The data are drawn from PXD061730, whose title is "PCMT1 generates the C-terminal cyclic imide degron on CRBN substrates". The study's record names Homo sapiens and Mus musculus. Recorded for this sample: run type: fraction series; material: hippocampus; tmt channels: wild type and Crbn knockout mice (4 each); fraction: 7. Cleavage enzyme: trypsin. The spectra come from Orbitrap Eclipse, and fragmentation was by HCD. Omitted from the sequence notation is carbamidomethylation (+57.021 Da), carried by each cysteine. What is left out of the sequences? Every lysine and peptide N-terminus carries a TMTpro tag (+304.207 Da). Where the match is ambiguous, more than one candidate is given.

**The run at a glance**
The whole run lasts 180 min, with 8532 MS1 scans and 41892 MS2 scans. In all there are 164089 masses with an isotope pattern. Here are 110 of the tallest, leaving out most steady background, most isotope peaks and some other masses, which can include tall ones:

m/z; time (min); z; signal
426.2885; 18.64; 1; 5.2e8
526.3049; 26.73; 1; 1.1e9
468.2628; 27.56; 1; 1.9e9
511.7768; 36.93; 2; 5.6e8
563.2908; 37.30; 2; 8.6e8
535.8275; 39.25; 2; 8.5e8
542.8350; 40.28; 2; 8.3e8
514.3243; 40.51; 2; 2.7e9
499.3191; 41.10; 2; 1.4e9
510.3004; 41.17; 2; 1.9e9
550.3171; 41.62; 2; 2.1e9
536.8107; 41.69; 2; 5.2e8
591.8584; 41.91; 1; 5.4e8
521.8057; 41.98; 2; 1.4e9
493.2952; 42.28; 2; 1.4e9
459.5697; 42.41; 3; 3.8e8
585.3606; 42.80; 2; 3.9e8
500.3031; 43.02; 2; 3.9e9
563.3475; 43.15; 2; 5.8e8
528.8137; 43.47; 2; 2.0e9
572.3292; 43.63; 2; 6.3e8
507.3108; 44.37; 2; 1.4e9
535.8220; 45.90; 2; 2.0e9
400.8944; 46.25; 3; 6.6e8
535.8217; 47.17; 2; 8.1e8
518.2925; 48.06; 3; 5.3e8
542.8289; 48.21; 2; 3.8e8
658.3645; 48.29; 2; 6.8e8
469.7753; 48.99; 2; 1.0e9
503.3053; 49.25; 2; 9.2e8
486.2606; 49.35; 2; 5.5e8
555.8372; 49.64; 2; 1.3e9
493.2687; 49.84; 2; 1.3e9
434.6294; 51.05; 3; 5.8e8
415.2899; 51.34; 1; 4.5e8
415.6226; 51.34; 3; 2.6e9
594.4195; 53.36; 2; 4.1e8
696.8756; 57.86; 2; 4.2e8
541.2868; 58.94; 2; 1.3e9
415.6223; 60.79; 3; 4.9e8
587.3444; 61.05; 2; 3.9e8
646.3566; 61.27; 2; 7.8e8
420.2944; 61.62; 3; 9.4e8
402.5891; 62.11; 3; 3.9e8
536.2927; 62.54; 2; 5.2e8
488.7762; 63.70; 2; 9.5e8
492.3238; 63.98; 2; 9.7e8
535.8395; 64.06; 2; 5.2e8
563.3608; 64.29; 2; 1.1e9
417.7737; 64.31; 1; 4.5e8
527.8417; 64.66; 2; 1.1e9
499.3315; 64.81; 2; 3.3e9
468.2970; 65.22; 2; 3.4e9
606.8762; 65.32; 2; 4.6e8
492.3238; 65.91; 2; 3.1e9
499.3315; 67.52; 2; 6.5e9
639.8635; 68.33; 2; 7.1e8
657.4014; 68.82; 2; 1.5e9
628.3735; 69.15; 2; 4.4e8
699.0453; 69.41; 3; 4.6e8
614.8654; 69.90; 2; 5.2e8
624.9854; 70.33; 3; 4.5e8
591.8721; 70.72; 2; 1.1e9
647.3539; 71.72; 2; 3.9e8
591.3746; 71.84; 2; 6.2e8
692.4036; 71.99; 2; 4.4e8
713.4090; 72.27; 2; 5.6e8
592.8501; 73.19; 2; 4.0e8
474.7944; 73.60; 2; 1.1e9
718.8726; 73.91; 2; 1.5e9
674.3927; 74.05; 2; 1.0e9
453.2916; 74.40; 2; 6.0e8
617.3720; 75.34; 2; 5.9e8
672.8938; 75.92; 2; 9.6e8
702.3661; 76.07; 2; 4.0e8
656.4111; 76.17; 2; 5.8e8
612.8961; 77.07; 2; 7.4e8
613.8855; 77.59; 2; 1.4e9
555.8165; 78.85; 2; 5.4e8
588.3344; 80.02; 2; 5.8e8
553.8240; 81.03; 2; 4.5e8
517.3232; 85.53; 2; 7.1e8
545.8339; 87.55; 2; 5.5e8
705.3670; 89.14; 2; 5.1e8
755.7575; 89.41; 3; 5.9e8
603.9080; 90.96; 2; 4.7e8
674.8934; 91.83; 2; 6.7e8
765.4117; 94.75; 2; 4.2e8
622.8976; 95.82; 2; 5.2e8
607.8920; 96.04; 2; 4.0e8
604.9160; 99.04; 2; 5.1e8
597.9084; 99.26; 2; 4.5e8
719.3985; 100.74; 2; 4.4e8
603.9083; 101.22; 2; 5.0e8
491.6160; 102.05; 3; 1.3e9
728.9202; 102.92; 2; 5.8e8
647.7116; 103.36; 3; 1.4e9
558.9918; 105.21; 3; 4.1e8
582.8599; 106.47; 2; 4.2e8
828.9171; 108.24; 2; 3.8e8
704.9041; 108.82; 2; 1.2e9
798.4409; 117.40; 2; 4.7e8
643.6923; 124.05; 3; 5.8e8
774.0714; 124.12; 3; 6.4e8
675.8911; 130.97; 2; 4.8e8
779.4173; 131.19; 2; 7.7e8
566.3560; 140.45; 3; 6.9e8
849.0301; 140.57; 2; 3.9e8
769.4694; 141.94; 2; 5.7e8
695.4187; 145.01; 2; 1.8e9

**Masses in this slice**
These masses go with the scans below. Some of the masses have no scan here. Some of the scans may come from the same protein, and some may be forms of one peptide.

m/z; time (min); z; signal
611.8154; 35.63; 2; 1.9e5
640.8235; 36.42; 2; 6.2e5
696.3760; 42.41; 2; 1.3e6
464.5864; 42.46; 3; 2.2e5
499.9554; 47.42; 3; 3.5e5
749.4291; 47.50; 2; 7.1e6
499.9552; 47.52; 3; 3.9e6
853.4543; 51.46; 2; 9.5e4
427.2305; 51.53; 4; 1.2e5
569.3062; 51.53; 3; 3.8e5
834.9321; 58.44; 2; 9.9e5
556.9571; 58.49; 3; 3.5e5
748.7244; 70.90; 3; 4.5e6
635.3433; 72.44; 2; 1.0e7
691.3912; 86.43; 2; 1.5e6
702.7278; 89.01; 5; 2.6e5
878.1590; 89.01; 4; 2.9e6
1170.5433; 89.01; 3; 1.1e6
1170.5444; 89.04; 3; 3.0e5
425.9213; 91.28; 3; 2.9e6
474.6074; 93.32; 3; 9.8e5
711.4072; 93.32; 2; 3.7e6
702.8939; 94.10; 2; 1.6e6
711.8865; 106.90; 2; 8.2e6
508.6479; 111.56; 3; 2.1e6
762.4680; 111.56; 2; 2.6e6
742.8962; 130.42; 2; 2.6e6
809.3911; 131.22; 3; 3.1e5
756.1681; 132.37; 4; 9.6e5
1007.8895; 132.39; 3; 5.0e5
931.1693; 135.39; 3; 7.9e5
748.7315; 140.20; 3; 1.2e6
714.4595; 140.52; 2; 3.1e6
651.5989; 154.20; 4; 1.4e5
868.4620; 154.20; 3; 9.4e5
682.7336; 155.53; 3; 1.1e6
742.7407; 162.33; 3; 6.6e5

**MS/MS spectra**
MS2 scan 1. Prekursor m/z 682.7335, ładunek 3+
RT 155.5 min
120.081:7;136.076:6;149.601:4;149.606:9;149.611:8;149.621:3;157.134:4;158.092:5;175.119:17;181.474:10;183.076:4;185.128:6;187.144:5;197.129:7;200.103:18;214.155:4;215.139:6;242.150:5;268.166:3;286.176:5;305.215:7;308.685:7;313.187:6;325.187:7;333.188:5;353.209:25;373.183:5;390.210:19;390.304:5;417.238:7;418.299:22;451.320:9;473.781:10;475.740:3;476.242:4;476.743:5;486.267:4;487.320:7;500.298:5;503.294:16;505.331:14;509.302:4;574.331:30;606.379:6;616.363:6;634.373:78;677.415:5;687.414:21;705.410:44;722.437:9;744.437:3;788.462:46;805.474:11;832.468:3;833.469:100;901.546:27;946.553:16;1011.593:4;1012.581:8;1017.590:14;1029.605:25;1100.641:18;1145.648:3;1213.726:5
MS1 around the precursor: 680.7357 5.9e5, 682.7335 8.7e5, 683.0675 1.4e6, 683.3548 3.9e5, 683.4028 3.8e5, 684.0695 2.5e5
First choice: LSEAQLAQLTLALGSAR
Conf.: 99%
Close rivals: none found
Source protein: Sphingomyelin phosphodiesterase 4 (Smpd4, Q6ZPR5)
Identified fragments: y1 (175.119), y3 (333.188), y4 (390.210), y5 (503.294), y6 (574.331), y7 (687.414), y8 (788.462), y9 (901.546), y10 (1029.605), y11 (1100.641), y12 (1213.726), b1 (418.299), b2 (505.331), b3 (634.373), b4 (705.410), b5 (833.469), b6 (946.553), b7 (1017.590), b8 (1145.648), y1-17 (158.092), y4-17 (373.183), y5-17 (486.267), y10-18 (1011.593), y10-17 (1012.581), b2-18 (487.320), b3-18 (616.363), a1 (390.304), a3 (606.379), a4 (677.415), a5 (805.474), int. LA-28 (157.134), int. LA (185.128), int. LT-28 (187.144), int. LT-18 (197.129), int. AQ (200.103), int. QL-28 (214.155), int. LT (215.139), int. QL (242.150), int. TLA-18 (268.166), int. TLA (286.176), int. AQL (313.187), intact tag (305.215)

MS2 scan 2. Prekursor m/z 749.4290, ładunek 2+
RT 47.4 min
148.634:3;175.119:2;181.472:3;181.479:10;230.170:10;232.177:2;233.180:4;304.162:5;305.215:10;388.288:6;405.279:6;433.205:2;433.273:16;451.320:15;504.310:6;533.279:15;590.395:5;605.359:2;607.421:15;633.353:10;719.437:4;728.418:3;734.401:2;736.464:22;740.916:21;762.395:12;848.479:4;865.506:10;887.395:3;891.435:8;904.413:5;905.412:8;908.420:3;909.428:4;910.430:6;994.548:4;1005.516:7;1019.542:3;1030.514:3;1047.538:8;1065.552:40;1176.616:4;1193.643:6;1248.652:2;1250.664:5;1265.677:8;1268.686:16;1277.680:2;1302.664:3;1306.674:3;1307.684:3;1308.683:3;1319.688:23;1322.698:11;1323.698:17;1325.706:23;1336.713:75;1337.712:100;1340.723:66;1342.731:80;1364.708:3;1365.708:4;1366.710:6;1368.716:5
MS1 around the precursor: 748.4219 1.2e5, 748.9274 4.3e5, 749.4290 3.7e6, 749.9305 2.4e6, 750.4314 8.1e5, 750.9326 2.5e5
First choice: QAEEERK
Conf.: 99%
Close rivals: none found
Source protein: Pinin (Pnn, O35691) (or a close relative)
Identified fragments: y1 (451.320), y2 (607.421), y3 (736.464), y4 (865.506), y5 (994.548), b1 (433.273), b2 (504.310), b3 (633.353), b4 (762.395), b5 (891.435), b6 (1047.538), y2-17 (590.395), y3-17 (719.437), y4-17 (848.479), b6-17 (1030.514), a1 (405.279), a3 (605.359), a4 (734.401), a6 (1019.542), prec-17(2+) (740.916), intact tag (305.215)

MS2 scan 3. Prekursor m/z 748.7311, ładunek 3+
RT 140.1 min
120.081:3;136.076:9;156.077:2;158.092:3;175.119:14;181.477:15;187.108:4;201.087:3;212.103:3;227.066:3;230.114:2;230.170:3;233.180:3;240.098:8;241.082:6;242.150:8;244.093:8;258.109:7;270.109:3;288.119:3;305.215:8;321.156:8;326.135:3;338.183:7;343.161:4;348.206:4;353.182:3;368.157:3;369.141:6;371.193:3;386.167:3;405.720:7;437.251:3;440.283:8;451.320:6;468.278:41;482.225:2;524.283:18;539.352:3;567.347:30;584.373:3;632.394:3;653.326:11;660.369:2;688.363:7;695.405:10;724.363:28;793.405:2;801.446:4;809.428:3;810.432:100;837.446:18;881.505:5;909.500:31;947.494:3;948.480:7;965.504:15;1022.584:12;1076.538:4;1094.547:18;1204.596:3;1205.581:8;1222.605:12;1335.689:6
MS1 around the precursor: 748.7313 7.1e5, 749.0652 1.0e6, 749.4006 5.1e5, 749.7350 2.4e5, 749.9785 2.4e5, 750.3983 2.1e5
First choice: YVQDVLQEQLAESVYR
Conf.: 99%
Close rivals: none found
Source protein: Nitric oxide synthase 1 (Nos1, Q9Z0J4)
Identified fragments: y1 (175.119), y2 (338.183), y3 (437.251), y4 (524.283), y5 (653.326), y6 (724.363), y7 (837.446), y8 (965.504), y9 (1094.547), y10 (1222.605), y11 (1335.689), b1 (468.278), b2 (567.347), b3 (695.405), b4 (810.432), b5 (909.500), b6 (1022.584), y1-17 (158.092), y2-17 (321.156), y8-18 (947.494), y8-17 (948.480), y9-18 (1076.538), y10-18 (1204.596), y10-17 (1205.581), b4-17 (793.405), a1 (440.283), a2 (539.352), a5 (881.505), int. SV (187.108), int. AE (201.087), int. QE-28 (230.114), int. QE-18 (240.098), int. LQ (242.150), int. QD (244.093), int. QE (258.109), int. AES-18 (270.109), int. AES (288.119), int. VQD (343.161), int. LQE-18 (353.182), int. QEQ-18 (368.157), int. LQE (371.193), int. QEQ (386.167), immonium Y (136.076), intact tag (305.215)

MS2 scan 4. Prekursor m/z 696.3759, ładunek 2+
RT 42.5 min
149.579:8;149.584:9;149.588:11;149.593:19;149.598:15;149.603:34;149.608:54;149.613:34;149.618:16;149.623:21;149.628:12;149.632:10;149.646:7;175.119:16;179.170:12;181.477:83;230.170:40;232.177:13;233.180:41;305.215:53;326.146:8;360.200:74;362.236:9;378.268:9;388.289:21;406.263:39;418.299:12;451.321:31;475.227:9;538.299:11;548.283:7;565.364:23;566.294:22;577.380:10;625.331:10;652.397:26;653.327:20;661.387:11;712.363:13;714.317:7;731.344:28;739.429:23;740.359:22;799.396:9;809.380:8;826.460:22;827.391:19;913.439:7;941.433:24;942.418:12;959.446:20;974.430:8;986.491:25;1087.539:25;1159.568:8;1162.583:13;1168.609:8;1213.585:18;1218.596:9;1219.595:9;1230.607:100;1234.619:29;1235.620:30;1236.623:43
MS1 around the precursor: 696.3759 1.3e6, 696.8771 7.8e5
First choice: TCSSSNK
Conf.: 99%
Close rivals: none found
Source protein: Sacsin (Sacs, Q9JLC8)
Identified fragments: y1 (451.321), y2 (565.364), y3 (652.397), y4 (739.429), y5 (826.460), y6 (986.491), b1 (406.263), b2 (566.294), b3 (653.327), b4 (740.359), b5 (827.391), b6 (941.433), b2-18 (548.283), b5-18 (809.380), a1 (378.268), a2 (538.299), a3 (625.331), a4 (712.363), a5 (799.396), a6 (913.439), intact tag (305.215)

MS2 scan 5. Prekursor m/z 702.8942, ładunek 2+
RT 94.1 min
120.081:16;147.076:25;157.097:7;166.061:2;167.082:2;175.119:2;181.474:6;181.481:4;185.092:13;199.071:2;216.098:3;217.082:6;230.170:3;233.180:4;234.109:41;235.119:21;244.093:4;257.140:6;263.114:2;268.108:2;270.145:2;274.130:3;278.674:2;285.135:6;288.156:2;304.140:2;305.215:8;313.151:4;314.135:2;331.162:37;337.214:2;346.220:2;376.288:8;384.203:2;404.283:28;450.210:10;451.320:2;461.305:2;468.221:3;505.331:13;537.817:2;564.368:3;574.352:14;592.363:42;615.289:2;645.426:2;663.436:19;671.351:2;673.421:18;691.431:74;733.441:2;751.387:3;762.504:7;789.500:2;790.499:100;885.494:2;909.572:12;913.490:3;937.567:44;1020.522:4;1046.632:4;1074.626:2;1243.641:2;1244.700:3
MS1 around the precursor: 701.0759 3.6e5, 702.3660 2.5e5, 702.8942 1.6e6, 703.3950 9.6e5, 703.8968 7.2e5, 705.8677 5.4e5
First choice: VTSVVFHPSQ
Conf.: 99%
Close rivals: none found
Source protein: Pre-mRNA-processing factor 19 (Prpf19, Q99KP6)
Identified fragments: y1 (147.076), y2 (234.109), y3 (331.162), y4 (468.221), y5 (615.289), b1 (404.283), b2 (505.331), b3 (592.363), b4 (691.431), b5 (790.499), b6 (937.567), b7 (1074.626), b7(2+) (537.817), y2-18 (216.098), y2-17 (217.082), y3-18 (313.151), y3-17 (314.135), y4-18 (450.210), b3-18 (574.352), b4-18 (673.421), a1 (376.288), a3 (564.368), a4 (663.436), a5 (762.504), a6 (909.572), a7 (1046.632), int. PS-28 (157.097), int. PS-18 (167.082), int. PS (185.092), int. HP (235.119), int. FH-28 (257.140), int. TSV-18 (270.145), int. FH (285.135), int. TSV (288.156), int. VFH (384.203), immonium F (120.081), intact tag (305.215)

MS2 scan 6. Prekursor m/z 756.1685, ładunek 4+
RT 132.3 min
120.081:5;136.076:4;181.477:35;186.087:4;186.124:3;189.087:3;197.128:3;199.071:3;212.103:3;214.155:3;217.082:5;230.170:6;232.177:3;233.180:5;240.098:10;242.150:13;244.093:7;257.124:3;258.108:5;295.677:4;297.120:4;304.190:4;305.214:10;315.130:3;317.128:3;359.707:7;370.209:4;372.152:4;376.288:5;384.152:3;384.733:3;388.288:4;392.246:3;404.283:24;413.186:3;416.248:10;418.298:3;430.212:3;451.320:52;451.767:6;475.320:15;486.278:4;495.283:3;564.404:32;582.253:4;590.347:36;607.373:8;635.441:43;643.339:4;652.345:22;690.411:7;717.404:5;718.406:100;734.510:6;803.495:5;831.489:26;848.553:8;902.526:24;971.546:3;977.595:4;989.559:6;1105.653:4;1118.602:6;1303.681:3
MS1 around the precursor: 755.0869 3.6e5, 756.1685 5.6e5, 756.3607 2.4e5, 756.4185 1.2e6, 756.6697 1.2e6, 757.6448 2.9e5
First choice: VADQIASEQGMLQLQQENVALK
Conf.: 99%
Close rivals: none found
Source protein: Golgin subfamily A member 1 (Golga1, Q9CW79)
Identified fragments: y1 (451.320), y2 (564.404), y3 (635.441), y4 (734.510), y5 (848.553), y6 (977.595), y7 (1105.653), b1 (404.283), b2 (475.320), b3 (590.347), b4 (718.406), b5 (831.489), b6 (902.526), b7 (989.559), b8 (1118.602), b10 (1303.681), b7-18 (971.546), a1 (376.288), a4 (690.411), a5 (803.495), int. QG (186.087), int. SE-28 (189.087), int. SE-18 (199.071), int. QI-28 (214.155), int. SE (217.082), int. EQ-18 (240.098), int. QI (242.150), int. DQ (244.093), int. QQ (257.124), int. EQ (258.108), int. ADQ (315.130), int. QGM (317.128), int. QLQ (370.209), int. QEN (372.152), int. QGML (430.212), int. MLQL (486.278), intact tag (305.214)

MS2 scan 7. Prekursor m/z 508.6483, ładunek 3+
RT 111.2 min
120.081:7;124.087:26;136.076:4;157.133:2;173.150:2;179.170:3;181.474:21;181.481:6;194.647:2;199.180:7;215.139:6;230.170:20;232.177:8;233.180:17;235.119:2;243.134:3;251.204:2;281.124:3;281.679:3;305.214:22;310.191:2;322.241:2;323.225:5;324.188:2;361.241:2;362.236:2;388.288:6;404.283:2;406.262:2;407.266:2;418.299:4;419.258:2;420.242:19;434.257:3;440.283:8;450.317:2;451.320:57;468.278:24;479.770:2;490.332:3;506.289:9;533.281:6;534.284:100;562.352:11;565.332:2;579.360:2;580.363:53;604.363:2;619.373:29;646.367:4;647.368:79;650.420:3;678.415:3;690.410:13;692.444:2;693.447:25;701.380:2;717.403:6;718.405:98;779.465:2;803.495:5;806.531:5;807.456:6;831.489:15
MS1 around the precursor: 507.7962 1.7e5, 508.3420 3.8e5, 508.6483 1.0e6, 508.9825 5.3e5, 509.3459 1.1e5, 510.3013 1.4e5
First choice: DNLAILEK
Conf.: 99%
Close rivals: none found
Source protein: Calcium-binding protein 39-like (Cab39l, Q9DB16)
Identified fragments: y1 (451.320), y2 (580.363), y3 (693.447), y4 (806.531), b1 (420.242), b2 (534.284), b3 (647.368), b4 (718.405), b5 (831.489), y2-18 (562.352), y2-18(2+) (281.679), b4-17 (701.380), a2 (506.289), a3 (619.373), a4 (690.410), a5 (803.495), int. LE-28 (215.139), int. LE (243.134), intact tag (305.214)

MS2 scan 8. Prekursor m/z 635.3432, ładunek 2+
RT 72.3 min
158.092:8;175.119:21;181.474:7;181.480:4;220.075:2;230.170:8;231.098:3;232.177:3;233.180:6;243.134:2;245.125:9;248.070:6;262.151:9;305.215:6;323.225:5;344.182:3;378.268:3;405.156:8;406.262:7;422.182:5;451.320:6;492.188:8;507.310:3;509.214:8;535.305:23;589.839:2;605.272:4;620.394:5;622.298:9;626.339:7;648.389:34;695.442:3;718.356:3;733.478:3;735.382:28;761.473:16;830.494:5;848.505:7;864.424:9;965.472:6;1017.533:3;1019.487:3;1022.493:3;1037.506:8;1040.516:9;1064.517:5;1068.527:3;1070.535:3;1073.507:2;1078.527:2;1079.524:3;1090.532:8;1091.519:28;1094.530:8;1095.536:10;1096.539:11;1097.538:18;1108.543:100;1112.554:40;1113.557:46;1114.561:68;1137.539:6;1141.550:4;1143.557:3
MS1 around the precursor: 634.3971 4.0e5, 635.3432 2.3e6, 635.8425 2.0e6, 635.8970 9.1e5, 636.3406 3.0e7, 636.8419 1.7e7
First choice: TELLSCSR
Conf.: 99%
Close rivals: none found
Source protein: Autophagy-related protein 16-1 (Atg16l1, Q8C0J2)
Identified fragments: y1 (175.119), y2 (262.151), y3 (422.182), y4 (509.214), y5 (622.298), y6 (735.382), y7 (864.424), b1 (406.262), b2 (535.305), b3 (648.389), b4 (761.473), b5 (848.505), y1-17 (158.092), y2-17 (245.125), y3-17 (405.156), y4-17 (492.188), y5-17 (605.272), y6-17 (718.356), b5-18 (830.494), a1 (378.268), a2 (507.310), a3 (620.394), a4 (733.478), prec-18(2+) (626.339), intact tag (305.215)

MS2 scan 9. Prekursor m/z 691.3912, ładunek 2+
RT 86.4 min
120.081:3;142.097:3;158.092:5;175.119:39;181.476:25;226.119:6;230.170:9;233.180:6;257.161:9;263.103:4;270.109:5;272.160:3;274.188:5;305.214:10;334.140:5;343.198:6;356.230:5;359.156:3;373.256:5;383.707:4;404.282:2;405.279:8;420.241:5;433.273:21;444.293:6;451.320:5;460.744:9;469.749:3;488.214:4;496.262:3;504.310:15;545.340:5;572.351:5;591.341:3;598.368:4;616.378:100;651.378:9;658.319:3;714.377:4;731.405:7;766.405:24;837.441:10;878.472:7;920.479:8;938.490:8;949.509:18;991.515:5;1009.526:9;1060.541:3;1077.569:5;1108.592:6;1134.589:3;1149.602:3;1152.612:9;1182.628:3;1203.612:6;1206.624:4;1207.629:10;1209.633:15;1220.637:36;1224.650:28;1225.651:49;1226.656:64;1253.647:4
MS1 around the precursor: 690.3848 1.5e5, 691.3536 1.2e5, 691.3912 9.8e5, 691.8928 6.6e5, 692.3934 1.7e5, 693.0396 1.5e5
First choice: QAFN(+0.98)ATAVVR
Conf.: 99%
Close rivals: none found
Source protein: Calcium/calmodulin-dependent protein kinase type 1D (Camk1d, Q8BW96) (or a close relative)
Identified fragments: y1 (175.119), y2 (274.188), y3 (373.256), y4 (444.293), y5 (545.340), y6 (616.378), y7 (731.405), y8 (878.472), y9 (949.509), b1 (433.273), b2 (504.310), b3 (651.378), b4 (766.405), b5 (837.441), b6 (938.490), b7 (1009.526), b8 (1108.592), y1-17 (158.092), y2-17 (257.161), y3-17 (356.230), y6-18 (598.368), y7-17 (714.377), b6-18 (920.479), b7-18 (991.515), a1 (405.279), int. FN(+0.98) (263.103), int. TAV (272.160), int. AFN(+0.98) (334.140), int. ATAV (343.198), int. N(+0.98)ATA (359.156), immonium F (120.081), intact tag (305.214)

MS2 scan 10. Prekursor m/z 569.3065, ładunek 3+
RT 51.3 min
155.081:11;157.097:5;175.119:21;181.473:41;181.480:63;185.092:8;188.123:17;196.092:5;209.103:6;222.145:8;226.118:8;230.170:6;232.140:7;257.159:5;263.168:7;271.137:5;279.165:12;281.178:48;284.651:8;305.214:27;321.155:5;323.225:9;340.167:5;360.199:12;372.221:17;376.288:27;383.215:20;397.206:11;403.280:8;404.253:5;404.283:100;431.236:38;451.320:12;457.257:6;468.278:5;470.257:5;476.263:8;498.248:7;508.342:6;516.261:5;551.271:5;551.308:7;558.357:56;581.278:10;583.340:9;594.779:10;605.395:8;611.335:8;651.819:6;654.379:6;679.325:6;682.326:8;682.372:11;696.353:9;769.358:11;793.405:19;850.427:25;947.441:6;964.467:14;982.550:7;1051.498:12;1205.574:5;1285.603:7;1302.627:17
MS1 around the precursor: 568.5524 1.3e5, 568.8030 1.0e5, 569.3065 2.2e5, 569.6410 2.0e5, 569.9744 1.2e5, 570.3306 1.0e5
First choice: VPGPSNGPQHAQGR
Conf.: 99%
Close rivals: none found
Source protein: Nitric oxide synthase 1 (Nos1, Q9Z0J4)
Identified fragments: y1 (175.119), y2 (232.140), y3 (360.199), y4 (431.236), y5(2+) (284.651), y6 (696.353), y7 (793.405), y7(2+) (397.206), y8 (850.427), y9 (964.467), y10 (1051.498), y12 (1205.574), y13 (1302.627), y13(2+) (651.819), b1 (404.283), b3 (558.357), y5-17 (551.271), y6-17 (679.325), y6-17(2+) (340.167), y9-17 (947.441), y12-17(2+) (594.779), y13-17 (1285.603), a1 (376.288), int. PG (155.081), int. PS-28 (157.097), int. PS (185.092), int. HA (209.103), int. PQ (226.118), intact tag (305.214)

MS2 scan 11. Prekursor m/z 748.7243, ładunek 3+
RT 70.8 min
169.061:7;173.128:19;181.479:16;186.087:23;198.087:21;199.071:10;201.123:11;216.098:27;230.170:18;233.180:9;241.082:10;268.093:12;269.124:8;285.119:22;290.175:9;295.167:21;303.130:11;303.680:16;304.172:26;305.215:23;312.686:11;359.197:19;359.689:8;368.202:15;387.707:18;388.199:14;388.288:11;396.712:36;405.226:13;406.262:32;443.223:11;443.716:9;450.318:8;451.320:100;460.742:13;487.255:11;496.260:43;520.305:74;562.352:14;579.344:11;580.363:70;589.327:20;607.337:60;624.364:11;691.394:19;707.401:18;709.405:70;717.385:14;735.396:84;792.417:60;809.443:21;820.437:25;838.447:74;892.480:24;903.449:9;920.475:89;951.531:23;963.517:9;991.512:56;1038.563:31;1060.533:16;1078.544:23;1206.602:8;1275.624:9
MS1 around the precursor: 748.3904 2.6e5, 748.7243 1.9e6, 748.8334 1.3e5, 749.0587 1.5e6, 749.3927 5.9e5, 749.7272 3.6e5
First choice: TNSQGQASQSLEEEK
Conf.: 99%
Close rivals: none found
Source protein: Abscission/NoCut checkpoint regulator (Zfyve19, Q9DAZ9)
Identified fragments: y1 (451.320), y2 (580.363), y3 (709.405), y4 (838.447), y5 (951.531), y6 (1038.563), b1 (406.262), b2 (520.305), b3 (607.337), b4 (735.396), b5 (792.417), b6 (920.475), b7 (991.512), b8 (1078.544), b9 (1206.602), y2-18 (562.352), y3-18 (691.394), y4-18 (820.437), b3-18 (589.327), b4-18 (717.385), b6-17 (903.449), b8-18 (1060.533), b10-18 (1275.624), a3 (579.344), a4 (707.401), a6 (892.480), a7 (963.517), int. SL-28 (173.128), int. QG (186.087), int. SQ-18 (198.087), int. SL (201.123), int. SQ (216.098), int. SQS-18 (285.119), int. SQS (303.130), intact tag (305.215)

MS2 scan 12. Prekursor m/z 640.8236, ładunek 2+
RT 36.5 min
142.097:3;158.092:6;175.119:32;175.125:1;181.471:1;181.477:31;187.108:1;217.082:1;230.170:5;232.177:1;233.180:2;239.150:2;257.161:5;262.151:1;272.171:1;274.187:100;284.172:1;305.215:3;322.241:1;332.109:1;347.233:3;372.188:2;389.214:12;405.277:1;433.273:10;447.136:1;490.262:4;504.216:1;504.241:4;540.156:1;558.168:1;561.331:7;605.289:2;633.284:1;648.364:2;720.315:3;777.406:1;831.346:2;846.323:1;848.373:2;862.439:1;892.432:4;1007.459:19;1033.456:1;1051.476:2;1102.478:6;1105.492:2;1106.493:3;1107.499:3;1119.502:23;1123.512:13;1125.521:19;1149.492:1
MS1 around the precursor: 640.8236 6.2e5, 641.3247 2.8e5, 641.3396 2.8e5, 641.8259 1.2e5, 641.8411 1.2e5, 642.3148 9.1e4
First choice: QQSEDDVR
Conf.: 99%
Close rivals: none found
Source protein: CUGBP Elav-like family member 4 (Celf4, Q7TSY6)
Identified fragments: y1 (175.119), y2 (274.187), y3 (389.214), y4 (504.241), y5 (633.284), y6 (720.315), y7 (848.373), b1 (433.273), b2 (561.331), b3 (648.364), b4 (777.406), b5 (892.432), b6 (1007.459), y1-17 (158.092), y2-17 (257.161), y3-17 (372.188), y7-17 (831.346), a1 (405.277), int. SE (217.082), int. SED (332.109), int. SEDD (447.136), intact tag (305.215)

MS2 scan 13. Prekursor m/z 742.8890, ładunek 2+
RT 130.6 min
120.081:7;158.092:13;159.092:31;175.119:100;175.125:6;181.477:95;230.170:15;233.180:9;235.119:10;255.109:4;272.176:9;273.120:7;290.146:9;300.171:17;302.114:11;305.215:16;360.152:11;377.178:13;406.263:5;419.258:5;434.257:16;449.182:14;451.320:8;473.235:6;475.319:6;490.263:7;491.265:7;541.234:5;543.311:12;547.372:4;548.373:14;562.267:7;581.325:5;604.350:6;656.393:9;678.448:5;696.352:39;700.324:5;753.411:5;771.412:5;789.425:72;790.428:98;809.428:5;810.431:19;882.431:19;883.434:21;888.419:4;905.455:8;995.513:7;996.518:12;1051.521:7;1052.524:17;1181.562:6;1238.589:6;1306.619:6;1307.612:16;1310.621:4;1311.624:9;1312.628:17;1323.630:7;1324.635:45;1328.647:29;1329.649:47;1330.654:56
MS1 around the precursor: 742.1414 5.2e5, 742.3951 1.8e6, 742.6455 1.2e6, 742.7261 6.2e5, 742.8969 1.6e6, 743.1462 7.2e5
First choice: EFDWLISDR
Conf.: 99%
Close rivals: none found
Source protein: BMP/retinoic acid-inducible neural-specific protein 1 (Brinp1, Q920P3)
Identified fragments: y1 (175.119), y2 (290.146), y3 (377.178), y4 (490.263), y6 (789.425), y8 (1051.521), b1 (434.257), b2 (581.325), b3 (696.352), b4 (882.431), b5 (995.513), y1-17 (158.092), y2-17 (273.120), y3-17 (360.152), y4-17 (473.235), y6-18 (771.412), a1 (406.263), int. FDW (449.182), int. FDWL (562.267), immonium F (120.081), immonium W (159.092), intact tag (305.215), b4 13C (883.434)

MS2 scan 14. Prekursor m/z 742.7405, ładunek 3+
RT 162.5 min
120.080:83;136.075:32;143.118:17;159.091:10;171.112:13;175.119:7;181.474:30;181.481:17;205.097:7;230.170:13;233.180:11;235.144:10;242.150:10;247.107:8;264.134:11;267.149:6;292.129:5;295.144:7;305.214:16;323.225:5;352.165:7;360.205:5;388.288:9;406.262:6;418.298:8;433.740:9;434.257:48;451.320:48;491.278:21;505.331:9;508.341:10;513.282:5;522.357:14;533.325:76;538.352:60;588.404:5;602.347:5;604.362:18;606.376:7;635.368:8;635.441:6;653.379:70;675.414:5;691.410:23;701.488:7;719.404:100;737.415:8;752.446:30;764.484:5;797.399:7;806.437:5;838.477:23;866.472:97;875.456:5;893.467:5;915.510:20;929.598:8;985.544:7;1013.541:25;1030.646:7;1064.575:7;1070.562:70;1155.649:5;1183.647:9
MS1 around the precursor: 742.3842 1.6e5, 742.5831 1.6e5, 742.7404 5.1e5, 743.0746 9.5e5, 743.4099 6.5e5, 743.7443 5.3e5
First choice: EVWFFGLQYVDSK
Conf.: 99%
Close rivals: none found
Source protein: Radixin (Rdx, P26043)
Identified fragments: y1 (451.320), y2 (538.352), y3 (653.379), y4 (752.446), y5 (915.510), b1 (434.257), b2 (533.325), b3 (719.404), b4 (866.472), b5 (1013.541), b6 (1070.562), b7 (1183.647), y3-18 (635.368), y6-18(2+) (513.282), a1 (406.262), a2 (505.331), a3 (691.410), a4 (838.477), a5 (985.544), a7 (1155.649), int. GL-28 (143.118), int. GL (171.112), int. FG (205.097), int. LQ (242.150), int. QY-28 (264.134), int. FF-28 (267.149), int. QY (292.129), int. FF (295.144), int. FFG (352.165), immonium F (120.080), immonium Y (136.075), immonium W (159.091), intact tag (305.214)

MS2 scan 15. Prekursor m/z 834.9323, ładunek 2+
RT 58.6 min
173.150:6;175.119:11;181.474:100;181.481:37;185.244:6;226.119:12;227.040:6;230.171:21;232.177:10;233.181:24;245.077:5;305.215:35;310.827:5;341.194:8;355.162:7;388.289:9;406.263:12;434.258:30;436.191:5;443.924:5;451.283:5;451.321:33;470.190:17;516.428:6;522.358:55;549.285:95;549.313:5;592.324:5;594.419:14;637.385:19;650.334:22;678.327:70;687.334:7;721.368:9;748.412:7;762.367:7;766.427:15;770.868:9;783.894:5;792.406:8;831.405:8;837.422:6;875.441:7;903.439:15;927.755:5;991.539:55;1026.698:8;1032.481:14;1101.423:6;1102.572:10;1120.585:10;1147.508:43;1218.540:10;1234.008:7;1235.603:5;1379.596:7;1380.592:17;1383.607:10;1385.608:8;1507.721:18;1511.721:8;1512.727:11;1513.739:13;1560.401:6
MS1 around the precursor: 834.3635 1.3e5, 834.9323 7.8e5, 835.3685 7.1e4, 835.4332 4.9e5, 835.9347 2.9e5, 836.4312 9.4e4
First choice: EDEPQEDAK
Conf.: 99%
Close rivals: none found
Source protein: E3 ubiquitin-protein ligase HECTD1 (HECTD1, Q9ULT8, Homo sapiens)
Identified fragments: y1 (451.321), y2 (522.358), y3 (637.385), y4 (766.427), y6 (991.539), y7 (1120.585), y8 (1235.603), b1 (434.258), b2 (549.285), b3 (678.327), b5 (903.439), b6 (1032.481), b7 (1147.508), b8 (1218.540), y4-18 (748.412), y7-18 (1102.572), a1 (406.263), a3 (650.334), a5 (875.441), int. PQ (226.119), int. DE (245.077), int. EPQ (355.162), int. DEPQ (470.190), intact tag (305.215)

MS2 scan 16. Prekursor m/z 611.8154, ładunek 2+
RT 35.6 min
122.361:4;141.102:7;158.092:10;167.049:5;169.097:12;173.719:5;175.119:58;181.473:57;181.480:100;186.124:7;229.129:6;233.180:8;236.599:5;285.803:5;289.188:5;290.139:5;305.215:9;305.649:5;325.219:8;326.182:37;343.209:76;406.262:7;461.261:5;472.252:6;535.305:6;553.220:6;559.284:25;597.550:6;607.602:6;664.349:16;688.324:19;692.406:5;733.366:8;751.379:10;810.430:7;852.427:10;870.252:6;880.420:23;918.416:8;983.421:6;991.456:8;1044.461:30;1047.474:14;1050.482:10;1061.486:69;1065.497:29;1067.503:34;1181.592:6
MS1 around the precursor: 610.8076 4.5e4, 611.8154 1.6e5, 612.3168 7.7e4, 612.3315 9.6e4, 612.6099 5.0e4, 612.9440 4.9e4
First choice: TEESEPAR
Conf.: 99%
Close rivals: none found
Source protein: Centrosome-associated protein CEP250 (Cep250, Q60952)
Identified fragments: y1 (175.119), y3 (343.209), y4 (472.252), y5 (559.284), y6 (688.324), b1 (406.262), b2 (535.305), b3 (664.349), b4 (751.379), b5 (880.420), y1-17 (158.092), y2-17 (229.129), y3-17 (326.182), b4-18 (733.366), a5 (852.427), intact tag (305.215)

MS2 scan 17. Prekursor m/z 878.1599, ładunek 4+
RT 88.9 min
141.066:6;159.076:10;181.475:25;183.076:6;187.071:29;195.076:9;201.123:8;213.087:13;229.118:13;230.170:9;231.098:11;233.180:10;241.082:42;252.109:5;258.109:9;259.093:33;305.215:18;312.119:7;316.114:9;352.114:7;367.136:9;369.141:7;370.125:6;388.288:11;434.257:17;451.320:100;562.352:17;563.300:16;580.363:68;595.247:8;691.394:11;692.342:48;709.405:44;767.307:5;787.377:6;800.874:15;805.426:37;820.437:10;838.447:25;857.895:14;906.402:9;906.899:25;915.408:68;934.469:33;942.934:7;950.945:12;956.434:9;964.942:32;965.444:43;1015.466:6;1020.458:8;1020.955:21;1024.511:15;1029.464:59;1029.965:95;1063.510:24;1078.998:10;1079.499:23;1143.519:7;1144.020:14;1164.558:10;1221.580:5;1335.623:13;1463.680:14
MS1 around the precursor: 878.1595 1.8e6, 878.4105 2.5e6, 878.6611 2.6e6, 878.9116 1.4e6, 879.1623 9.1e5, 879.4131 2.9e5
First choice: EEELEETGNQHNDVEVEEAGEEEEK
Conf.: 99%
Close rivals: none found
Source protein: Pinin (Pnn, O35691)
Identified fragments: y1 (451.320), y2 (580.363), y3 (709.405), y4 (838.447), y6 (1024.511), b1 (434.257), b2 (563.300), b3 (692.342), b4 (805.426), b5 (934.469), b6 (1063.510), b7 (1164.558), b8 (1221.580), b9 (1335.623), b10 (1463.680), b11(2+) (800.874), b12(2+) (857.895), b13(2+) (915.408), b14(2+) (964.942), b15(2+) (1029.464), b16(2+) (1078.998), b17(2+) (1143.519), y2-18 (562.352), y3-18 (691.394), y4-18 (820.437), y15-17(2+) (1015.466), y16-17(2+) (1079.499), b13-18(2+) (906.402), b13-17(2+) (906.899), b14-17(2+) (956.434), b15-18(2+) (1020.458), b15-17(2+) (1020.955), int. TG-18 (141.066), int. TG (159.076), int. GE (187.071), int. VE-28 (201.123), int. ET-18 (213.087), int. VE (229.118), int. ET (231.098), int. EE-18 (241.082), int. HN (252.109), int. EAG (258.109), int. EE (259.093), int. GEE (316.114), int. HND (367.136), intact tag (305.215), b14(2+) 13C (965.444), b15(2+) 13C (1029.965), b17(2+) 13C (1144.020)

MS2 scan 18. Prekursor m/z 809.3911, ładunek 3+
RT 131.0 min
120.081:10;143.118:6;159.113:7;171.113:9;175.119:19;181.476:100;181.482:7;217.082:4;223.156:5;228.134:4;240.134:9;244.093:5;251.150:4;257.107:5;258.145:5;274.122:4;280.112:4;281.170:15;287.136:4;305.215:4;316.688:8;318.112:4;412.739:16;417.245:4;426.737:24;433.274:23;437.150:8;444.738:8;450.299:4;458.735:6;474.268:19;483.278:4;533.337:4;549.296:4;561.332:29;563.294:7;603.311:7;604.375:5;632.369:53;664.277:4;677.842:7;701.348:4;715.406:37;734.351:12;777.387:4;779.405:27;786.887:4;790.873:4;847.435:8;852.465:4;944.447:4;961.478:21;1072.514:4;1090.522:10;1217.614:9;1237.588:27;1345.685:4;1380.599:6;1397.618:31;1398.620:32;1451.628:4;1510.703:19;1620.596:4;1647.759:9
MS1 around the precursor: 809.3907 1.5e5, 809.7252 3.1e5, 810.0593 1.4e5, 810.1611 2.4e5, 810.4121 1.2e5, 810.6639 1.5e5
First choice: QQAM(+15.99)HLCFENLMEGIER
Conf.: 99%
Close rivals: none found
Source protein: Exportin-7 (Xpo7, Q9EPK7)
Identified fragments: y1 (175.119), y3 (417.245), y4 (474.268), y5 (603.311), y6 (734.351), y7 (847.435), y8 (961.478), y9 (1090.522), y10 (1237.588), y11 (1397.618), y12 (1510.703), y13 (1647.759), b1 (433.274), b2 (561.332), b3 (632.369), b4 (779.405), b5(2+) (458.735), y2-17 (287.136), y8-17 (944.447), y9-18 (1072.514), y11-17 (1380.599), b4-64 (715.406), b5-64 (852.465), a2 (533.337), a3 (604.375), int. GI-28 (143.118), int. GI (171.113), int. HL-28 (223.156), int. NL (228.134), int. EN (244.093), int. HL (251.150), int. LC (274.122), int. MEG (318.112), int. CFE (437.150), immonium F (120.081), intact tag (305.215), y11 13C (1398.620)

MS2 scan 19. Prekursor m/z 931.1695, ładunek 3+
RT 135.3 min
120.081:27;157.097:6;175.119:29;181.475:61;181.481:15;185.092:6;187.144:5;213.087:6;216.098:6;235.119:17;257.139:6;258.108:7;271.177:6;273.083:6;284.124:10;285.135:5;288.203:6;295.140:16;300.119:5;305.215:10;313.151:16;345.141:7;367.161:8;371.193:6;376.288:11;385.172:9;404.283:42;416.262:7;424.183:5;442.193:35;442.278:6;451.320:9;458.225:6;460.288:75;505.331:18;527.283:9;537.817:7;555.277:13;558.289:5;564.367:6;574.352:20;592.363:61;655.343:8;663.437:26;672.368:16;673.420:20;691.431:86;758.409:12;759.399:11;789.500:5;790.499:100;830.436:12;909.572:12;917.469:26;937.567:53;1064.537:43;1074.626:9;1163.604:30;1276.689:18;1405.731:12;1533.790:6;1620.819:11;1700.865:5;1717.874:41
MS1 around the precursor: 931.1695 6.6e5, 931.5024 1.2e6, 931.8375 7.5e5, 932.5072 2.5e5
Against scan 5, the neutral mass is about 1386.71 Da heavier. Recurring here: scan 5's b1, b2, b3, b4, b5, b6, b7 and b7(2+). Moved by the same mass: scan 5's y1 to 1533.790 (y14 here), y2 to 1620.819 (y15 here), y3 to 1717.874 (y16 here).
First choice: VTSVVFHPSQELVFSASPDATIR
Conf.: 99%
Close rivals: none found
Source protein: Pre-mRNA-processing factor 19 (Prpf19, Q99KP6)
Identified fragments: y1 (175.119), y2 (288.203), y4 (460.288), y6 (672.368), y7 (759.399), y8 (830.436), y9 (917.469), y10 (1064.537), y11 (1163.604), y12 (1276.689), y13 (1405.731), y14 (1533.790), y15 (1620.819), y16 (1717.874), b1 (404.283), b2 (505.331), b3 (592.363), b4 (691.431), b5 (790.499), b6 (937.567), b7 (1074.626), b7(2+) (537.817), b11(2+) (758.409), y2-17 (271.177), y4-18 (442.278), y5-17 (558.289), y6-17 (655.343), b3-18 (574.352), b4-18 (673.420), a1 (376.288), a3 (564.367), a4 (663.437), a6 (909.572), int. PS-28 (157.097), int. PS (185.092), int. PD (213.087), int. SQ (216.098), int. HP (235.119), int. FH-28 (257.139), int. QE (258.108), int. PDA (284.124), int. FH (285.135), int. PSQ-18 (295.140), int. SPD (300.119), int. PSQ (313.151), int. SQE (345.141), int. QEL (371.193), int. PDAT (385.172), int. PSQE (442.193), int. SQEL (458.225), int. PSQEL (555.277), immonium F (120.081), intact tag (305.215)

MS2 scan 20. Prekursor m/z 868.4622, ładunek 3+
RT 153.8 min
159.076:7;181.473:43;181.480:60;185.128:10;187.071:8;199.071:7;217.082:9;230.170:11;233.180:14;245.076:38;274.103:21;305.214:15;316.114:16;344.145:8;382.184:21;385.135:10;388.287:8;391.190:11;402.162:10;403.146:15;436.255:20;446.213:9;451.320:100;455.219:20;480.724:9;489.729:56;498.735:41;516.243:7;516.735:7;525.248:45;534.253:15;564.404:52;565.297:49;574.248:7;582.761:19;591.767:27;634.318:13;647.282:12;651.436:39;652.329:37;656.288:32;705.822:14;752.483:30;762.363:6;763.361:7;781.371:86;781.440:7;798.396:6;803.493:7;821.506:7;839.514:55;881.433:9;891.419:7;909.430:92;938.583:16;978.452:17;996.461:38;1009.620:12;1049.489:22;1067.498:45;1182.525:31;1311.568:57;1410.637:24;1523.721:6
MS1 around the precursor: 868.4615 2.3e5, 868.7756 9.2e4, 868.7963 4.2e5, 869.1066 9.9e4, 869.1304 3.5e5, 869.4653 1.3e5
First choice: MESEQSADEVLAAVSTSLK
Conf.: 99%
Close rivals: none found
Source protein: Ectonucleoside triphosphate diphosphohydrolase 1 (Entpd1, P55772)
Identified fragments: y1 (451.320), y2 (564.404), y3 (651.436), y4 (752.483), y5 (839.514), y6 (938.583), y7 (1009.620), b1 (436.255), b2 (565.297), b3 (652.329), b4 (781.371), b5 (909.430), b6 (996.461), b7 (1067.498), b8 (1182.525), b9 (1311.568), b10 (1410.637), b11 (1523.721), y5-18 (821.506), b3-18 (634.318), b4-18 (763.361), b5-18 (891.419), b6-18 (978.452), b7-18 (1049.489), a5 (881.433), int. SA (159.076), int. LA (185.128), int. AD (187.071), int. ES-18 (199.071), int. ES (217.082), int. DE (245.076), int. SAD (274.103), int. ADE (316.114), int. DEV (344.145), int. QSAD (402.162), int. SADE (403.146), intact tag (305.214)

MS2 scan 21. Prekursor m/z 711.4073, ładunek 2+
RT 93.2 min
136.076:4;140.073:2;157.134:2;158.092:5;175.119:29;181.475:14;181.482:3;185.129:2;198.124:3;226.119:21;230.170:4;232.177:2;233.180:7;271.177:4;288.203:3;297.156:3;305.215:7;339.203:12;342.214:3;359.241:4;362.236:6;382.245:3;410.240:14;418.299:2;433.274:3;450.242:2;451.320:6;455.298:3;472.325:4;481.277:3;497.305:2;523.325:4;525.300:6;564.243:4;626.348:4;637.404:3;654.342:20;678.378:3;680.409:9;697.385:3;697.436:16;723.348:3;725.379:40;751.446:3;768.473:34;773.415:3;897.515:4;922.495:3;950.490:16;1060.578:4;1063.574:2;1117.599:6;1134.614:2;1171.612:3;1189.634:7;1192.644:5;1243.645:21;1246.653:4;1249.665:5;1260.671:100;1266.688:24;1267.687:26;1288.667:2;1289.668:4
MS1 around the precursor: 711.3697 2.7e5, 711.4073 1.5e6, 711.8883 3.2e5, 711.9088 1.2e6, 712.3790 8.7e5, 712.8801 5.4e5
First choice: GYEAPQIALR
Conf.: 99%
Close rivals: none found
Source protein: Calcium-binding protein 39-like (Cab39l, Q9DB16)
Identified fragments: y1 (175.119), y2 (288.203), y3 (359.241), y4 (472.325), y6 (697.436), y7 (768.473), y8 (897.515), y9 (1060.578), b1 (362.236), b2 (525.300), b3 (654.342), b4 (725.379), b6 (950.490), b7 (1063.574), b8 (1134.614), y1-17 (158.092), y2-17 (271.177), y3-17 (342.214), y4-17 (455.298), y6-17 (680.409), y7-17 (751.446), a2 (497.305), a3 (626.348), a4 (697.385), a6 (922.495), int. IA-28 (157.134), int. IA (185.129), int. PQ-28 (198.124), int. PQ (226.119), int. APQ (297.156), int. PQI (339.203), int. APQI (410.240), int. PQIAL (523.325), immonium Y (136.076), intact tag (305.215)

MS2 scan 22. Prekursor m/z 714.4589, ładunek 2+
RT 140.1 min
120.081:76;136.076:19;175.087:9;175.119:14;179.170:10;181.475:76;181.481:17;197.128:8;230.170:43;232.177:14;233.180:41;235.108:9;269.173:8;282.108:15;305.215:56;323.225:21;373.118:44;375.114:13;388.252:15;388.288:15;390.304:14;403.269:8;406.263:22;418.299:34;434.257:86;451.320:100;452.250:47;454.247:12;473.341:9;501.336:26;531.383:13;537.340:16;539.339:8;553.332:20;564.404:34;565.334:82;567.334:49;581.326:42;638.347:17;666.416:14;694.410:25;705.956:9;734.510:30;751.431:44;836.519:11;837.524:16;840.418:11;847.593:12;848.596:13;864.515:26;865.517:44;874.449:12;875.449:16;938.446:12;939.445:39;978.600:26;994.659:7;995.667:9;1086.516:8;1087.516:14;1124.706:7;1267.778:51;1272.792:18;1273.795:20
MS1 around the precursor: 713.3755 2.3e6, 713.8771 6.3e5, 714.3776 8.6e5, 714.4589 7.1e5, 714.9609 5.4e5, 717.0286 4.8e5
First choice: EFLGLLK
Conf.: 99%
Close rivals: none found
Source protein: Sacsin (Sacs, Q9JLC8)
Identified fragments: y1 (451.320), y2 (564.404), y4 (734.510), y5 (847.593), y6 (994.659), b1 (434.257), b2 (581.326), b3 (694.410), b4 (751.431), b5 (864.515), a1 (406.263), a2 (553.332), a3 (666.416), a5 (836.519), immonium F (120.081), intact tag (305.215)

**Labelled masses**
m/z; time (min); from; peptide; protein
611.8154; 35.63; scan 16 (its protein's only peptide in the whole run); TEESEPAR; Cep250 (rests on one peptide)
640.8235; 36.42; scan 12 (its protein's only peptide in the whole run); QQSEDDVR; Celf4 (rests on one peptide)
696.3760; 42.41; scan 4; TCSSSNK; Sacs
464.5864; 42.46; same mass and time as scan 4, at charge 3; TCSSSNK; Sacs
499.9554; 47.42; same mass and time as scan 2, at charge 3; QAEEERK; Pnn (or a close relative)
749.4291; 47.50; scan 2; QAEEERK; Pnn (or a close relative)
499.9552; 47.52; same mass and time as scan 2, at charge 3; QAEEERK; Pnn (or a close relative)
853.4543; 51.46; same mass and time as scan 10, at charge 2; VPGPSNGPQHAQGR; Nos1
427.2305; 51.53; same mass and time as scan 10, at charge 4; VPGPSNGPQHAQGR; Nos1
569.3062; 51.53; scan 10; VPGPSNGPQHAQGR; Nos1
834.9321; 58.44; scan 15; EDEPQEDAK; HECTD1
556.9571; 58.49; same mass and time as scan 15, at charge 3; EDEPQEDAK; HECTD1
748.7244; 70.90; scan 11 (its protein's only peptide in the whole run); TNSQGQASQSLEEEK; Zfyve19 (rests on one peptide)
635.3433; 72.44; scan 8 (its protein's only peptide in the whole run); TELLSCSR; Atg16l1 (rests on one peptide)
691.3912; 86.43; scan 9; QAFN(+0.98)ATAVVR; Camk1d (or a close relative)
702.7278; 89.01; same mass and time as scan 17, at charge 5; EEELEETGNQHNDVEVEEAGEEEEK; Pnn
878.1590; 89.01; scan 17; EEELEETGNQHNDVEVEEAGEEEEK; Pnn
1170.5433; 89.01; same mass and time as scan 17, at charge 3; EEELEETGNQHNDVEVEEAGEEEEK; Pnn
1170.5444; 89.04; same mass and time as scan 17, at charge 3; EEELEETGNQHNDVEVEEAGEEEEK; Pnn
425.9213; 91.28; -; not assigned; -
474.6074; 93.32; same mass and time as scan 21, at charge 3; GYEAPQIALR; Cab39l
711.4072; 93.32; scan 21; GYEAPQIALR; Cab39l
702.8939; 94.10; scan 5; VTSVVFHPSQ; Prpf19
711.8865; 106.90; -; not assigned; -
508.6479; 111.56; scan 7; DNLAILEK; Cab39l
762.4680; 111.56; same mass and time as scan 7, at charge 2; DNLAILEK; Cab39l
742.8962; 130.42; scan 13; EFDWLISDR; Brinp1
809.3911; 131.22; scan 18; QQAM(+15.99)HLCFENLMEGIER; Xpo7
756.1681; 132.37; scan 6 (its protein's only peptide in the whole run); VADQIASEQGMLQLQQENVALK; Golga1 (rests on one peptide)
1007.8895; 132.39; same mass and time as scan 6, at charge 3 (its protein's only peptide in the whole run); VADQIASEQGMLQLQQENVALK; Golga1 (rests on one peptide)
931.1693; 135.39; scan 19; VTSVVFHPSQELVFSASPDATIR; Prpf19
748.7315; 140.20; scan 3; YVQDVLQEQLAESVYR; Nos1
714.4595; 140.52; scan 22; EFLGLLK; Sacs
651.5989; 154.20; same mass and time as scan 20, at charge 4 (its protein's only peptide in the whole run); MESEQSADEVLAAVSTSLK; Entpd1 (rests on one peptide)
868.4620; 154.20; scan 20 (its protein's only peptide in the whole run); MESEQSADEVLAAVSTSLK; Entpd1 (rests on one peptide)
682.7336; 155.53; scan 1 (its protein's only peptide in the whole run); LSEAQLAQLTLALGSAR; Smpd4 (rests on one peptide)
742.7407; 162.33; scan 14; EVWFFGLQYVDSK; Rdx

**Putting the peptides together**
- Scans 2 and 17: 2 peptides of Pinin (Pnn, O35691). These scans cover residues 179-185 and 315-339 of its 725 residues. 1 of the peptides could also come from a close relative.
- Scans 3 and 10: 2 peptides of Nitric oxide synthase 1 (Nos1, Q9Z0J4). These scans cover residues 152-165 and 1322-1337 of its 1429 residues.
- Scans 4 and 22: 2 peptides of Sacsin (Sacs, Q9JLC8). These scans cover residues 1743-1749 and 2282-2288 of its 4582 residues.
- Scans 5 and 19: 2 peptides of Pre-mRNA-processing factor 19 (Prpf19, Q99KP6). These scans cover residues 267-289 of its 504 residues.
- Scans 7 and 21: 2 peptides of Calcium-binding protein 39-like (Cab39l, Q9DB16). These scans cover residues 23-30 and 132-141 of its 337 residues.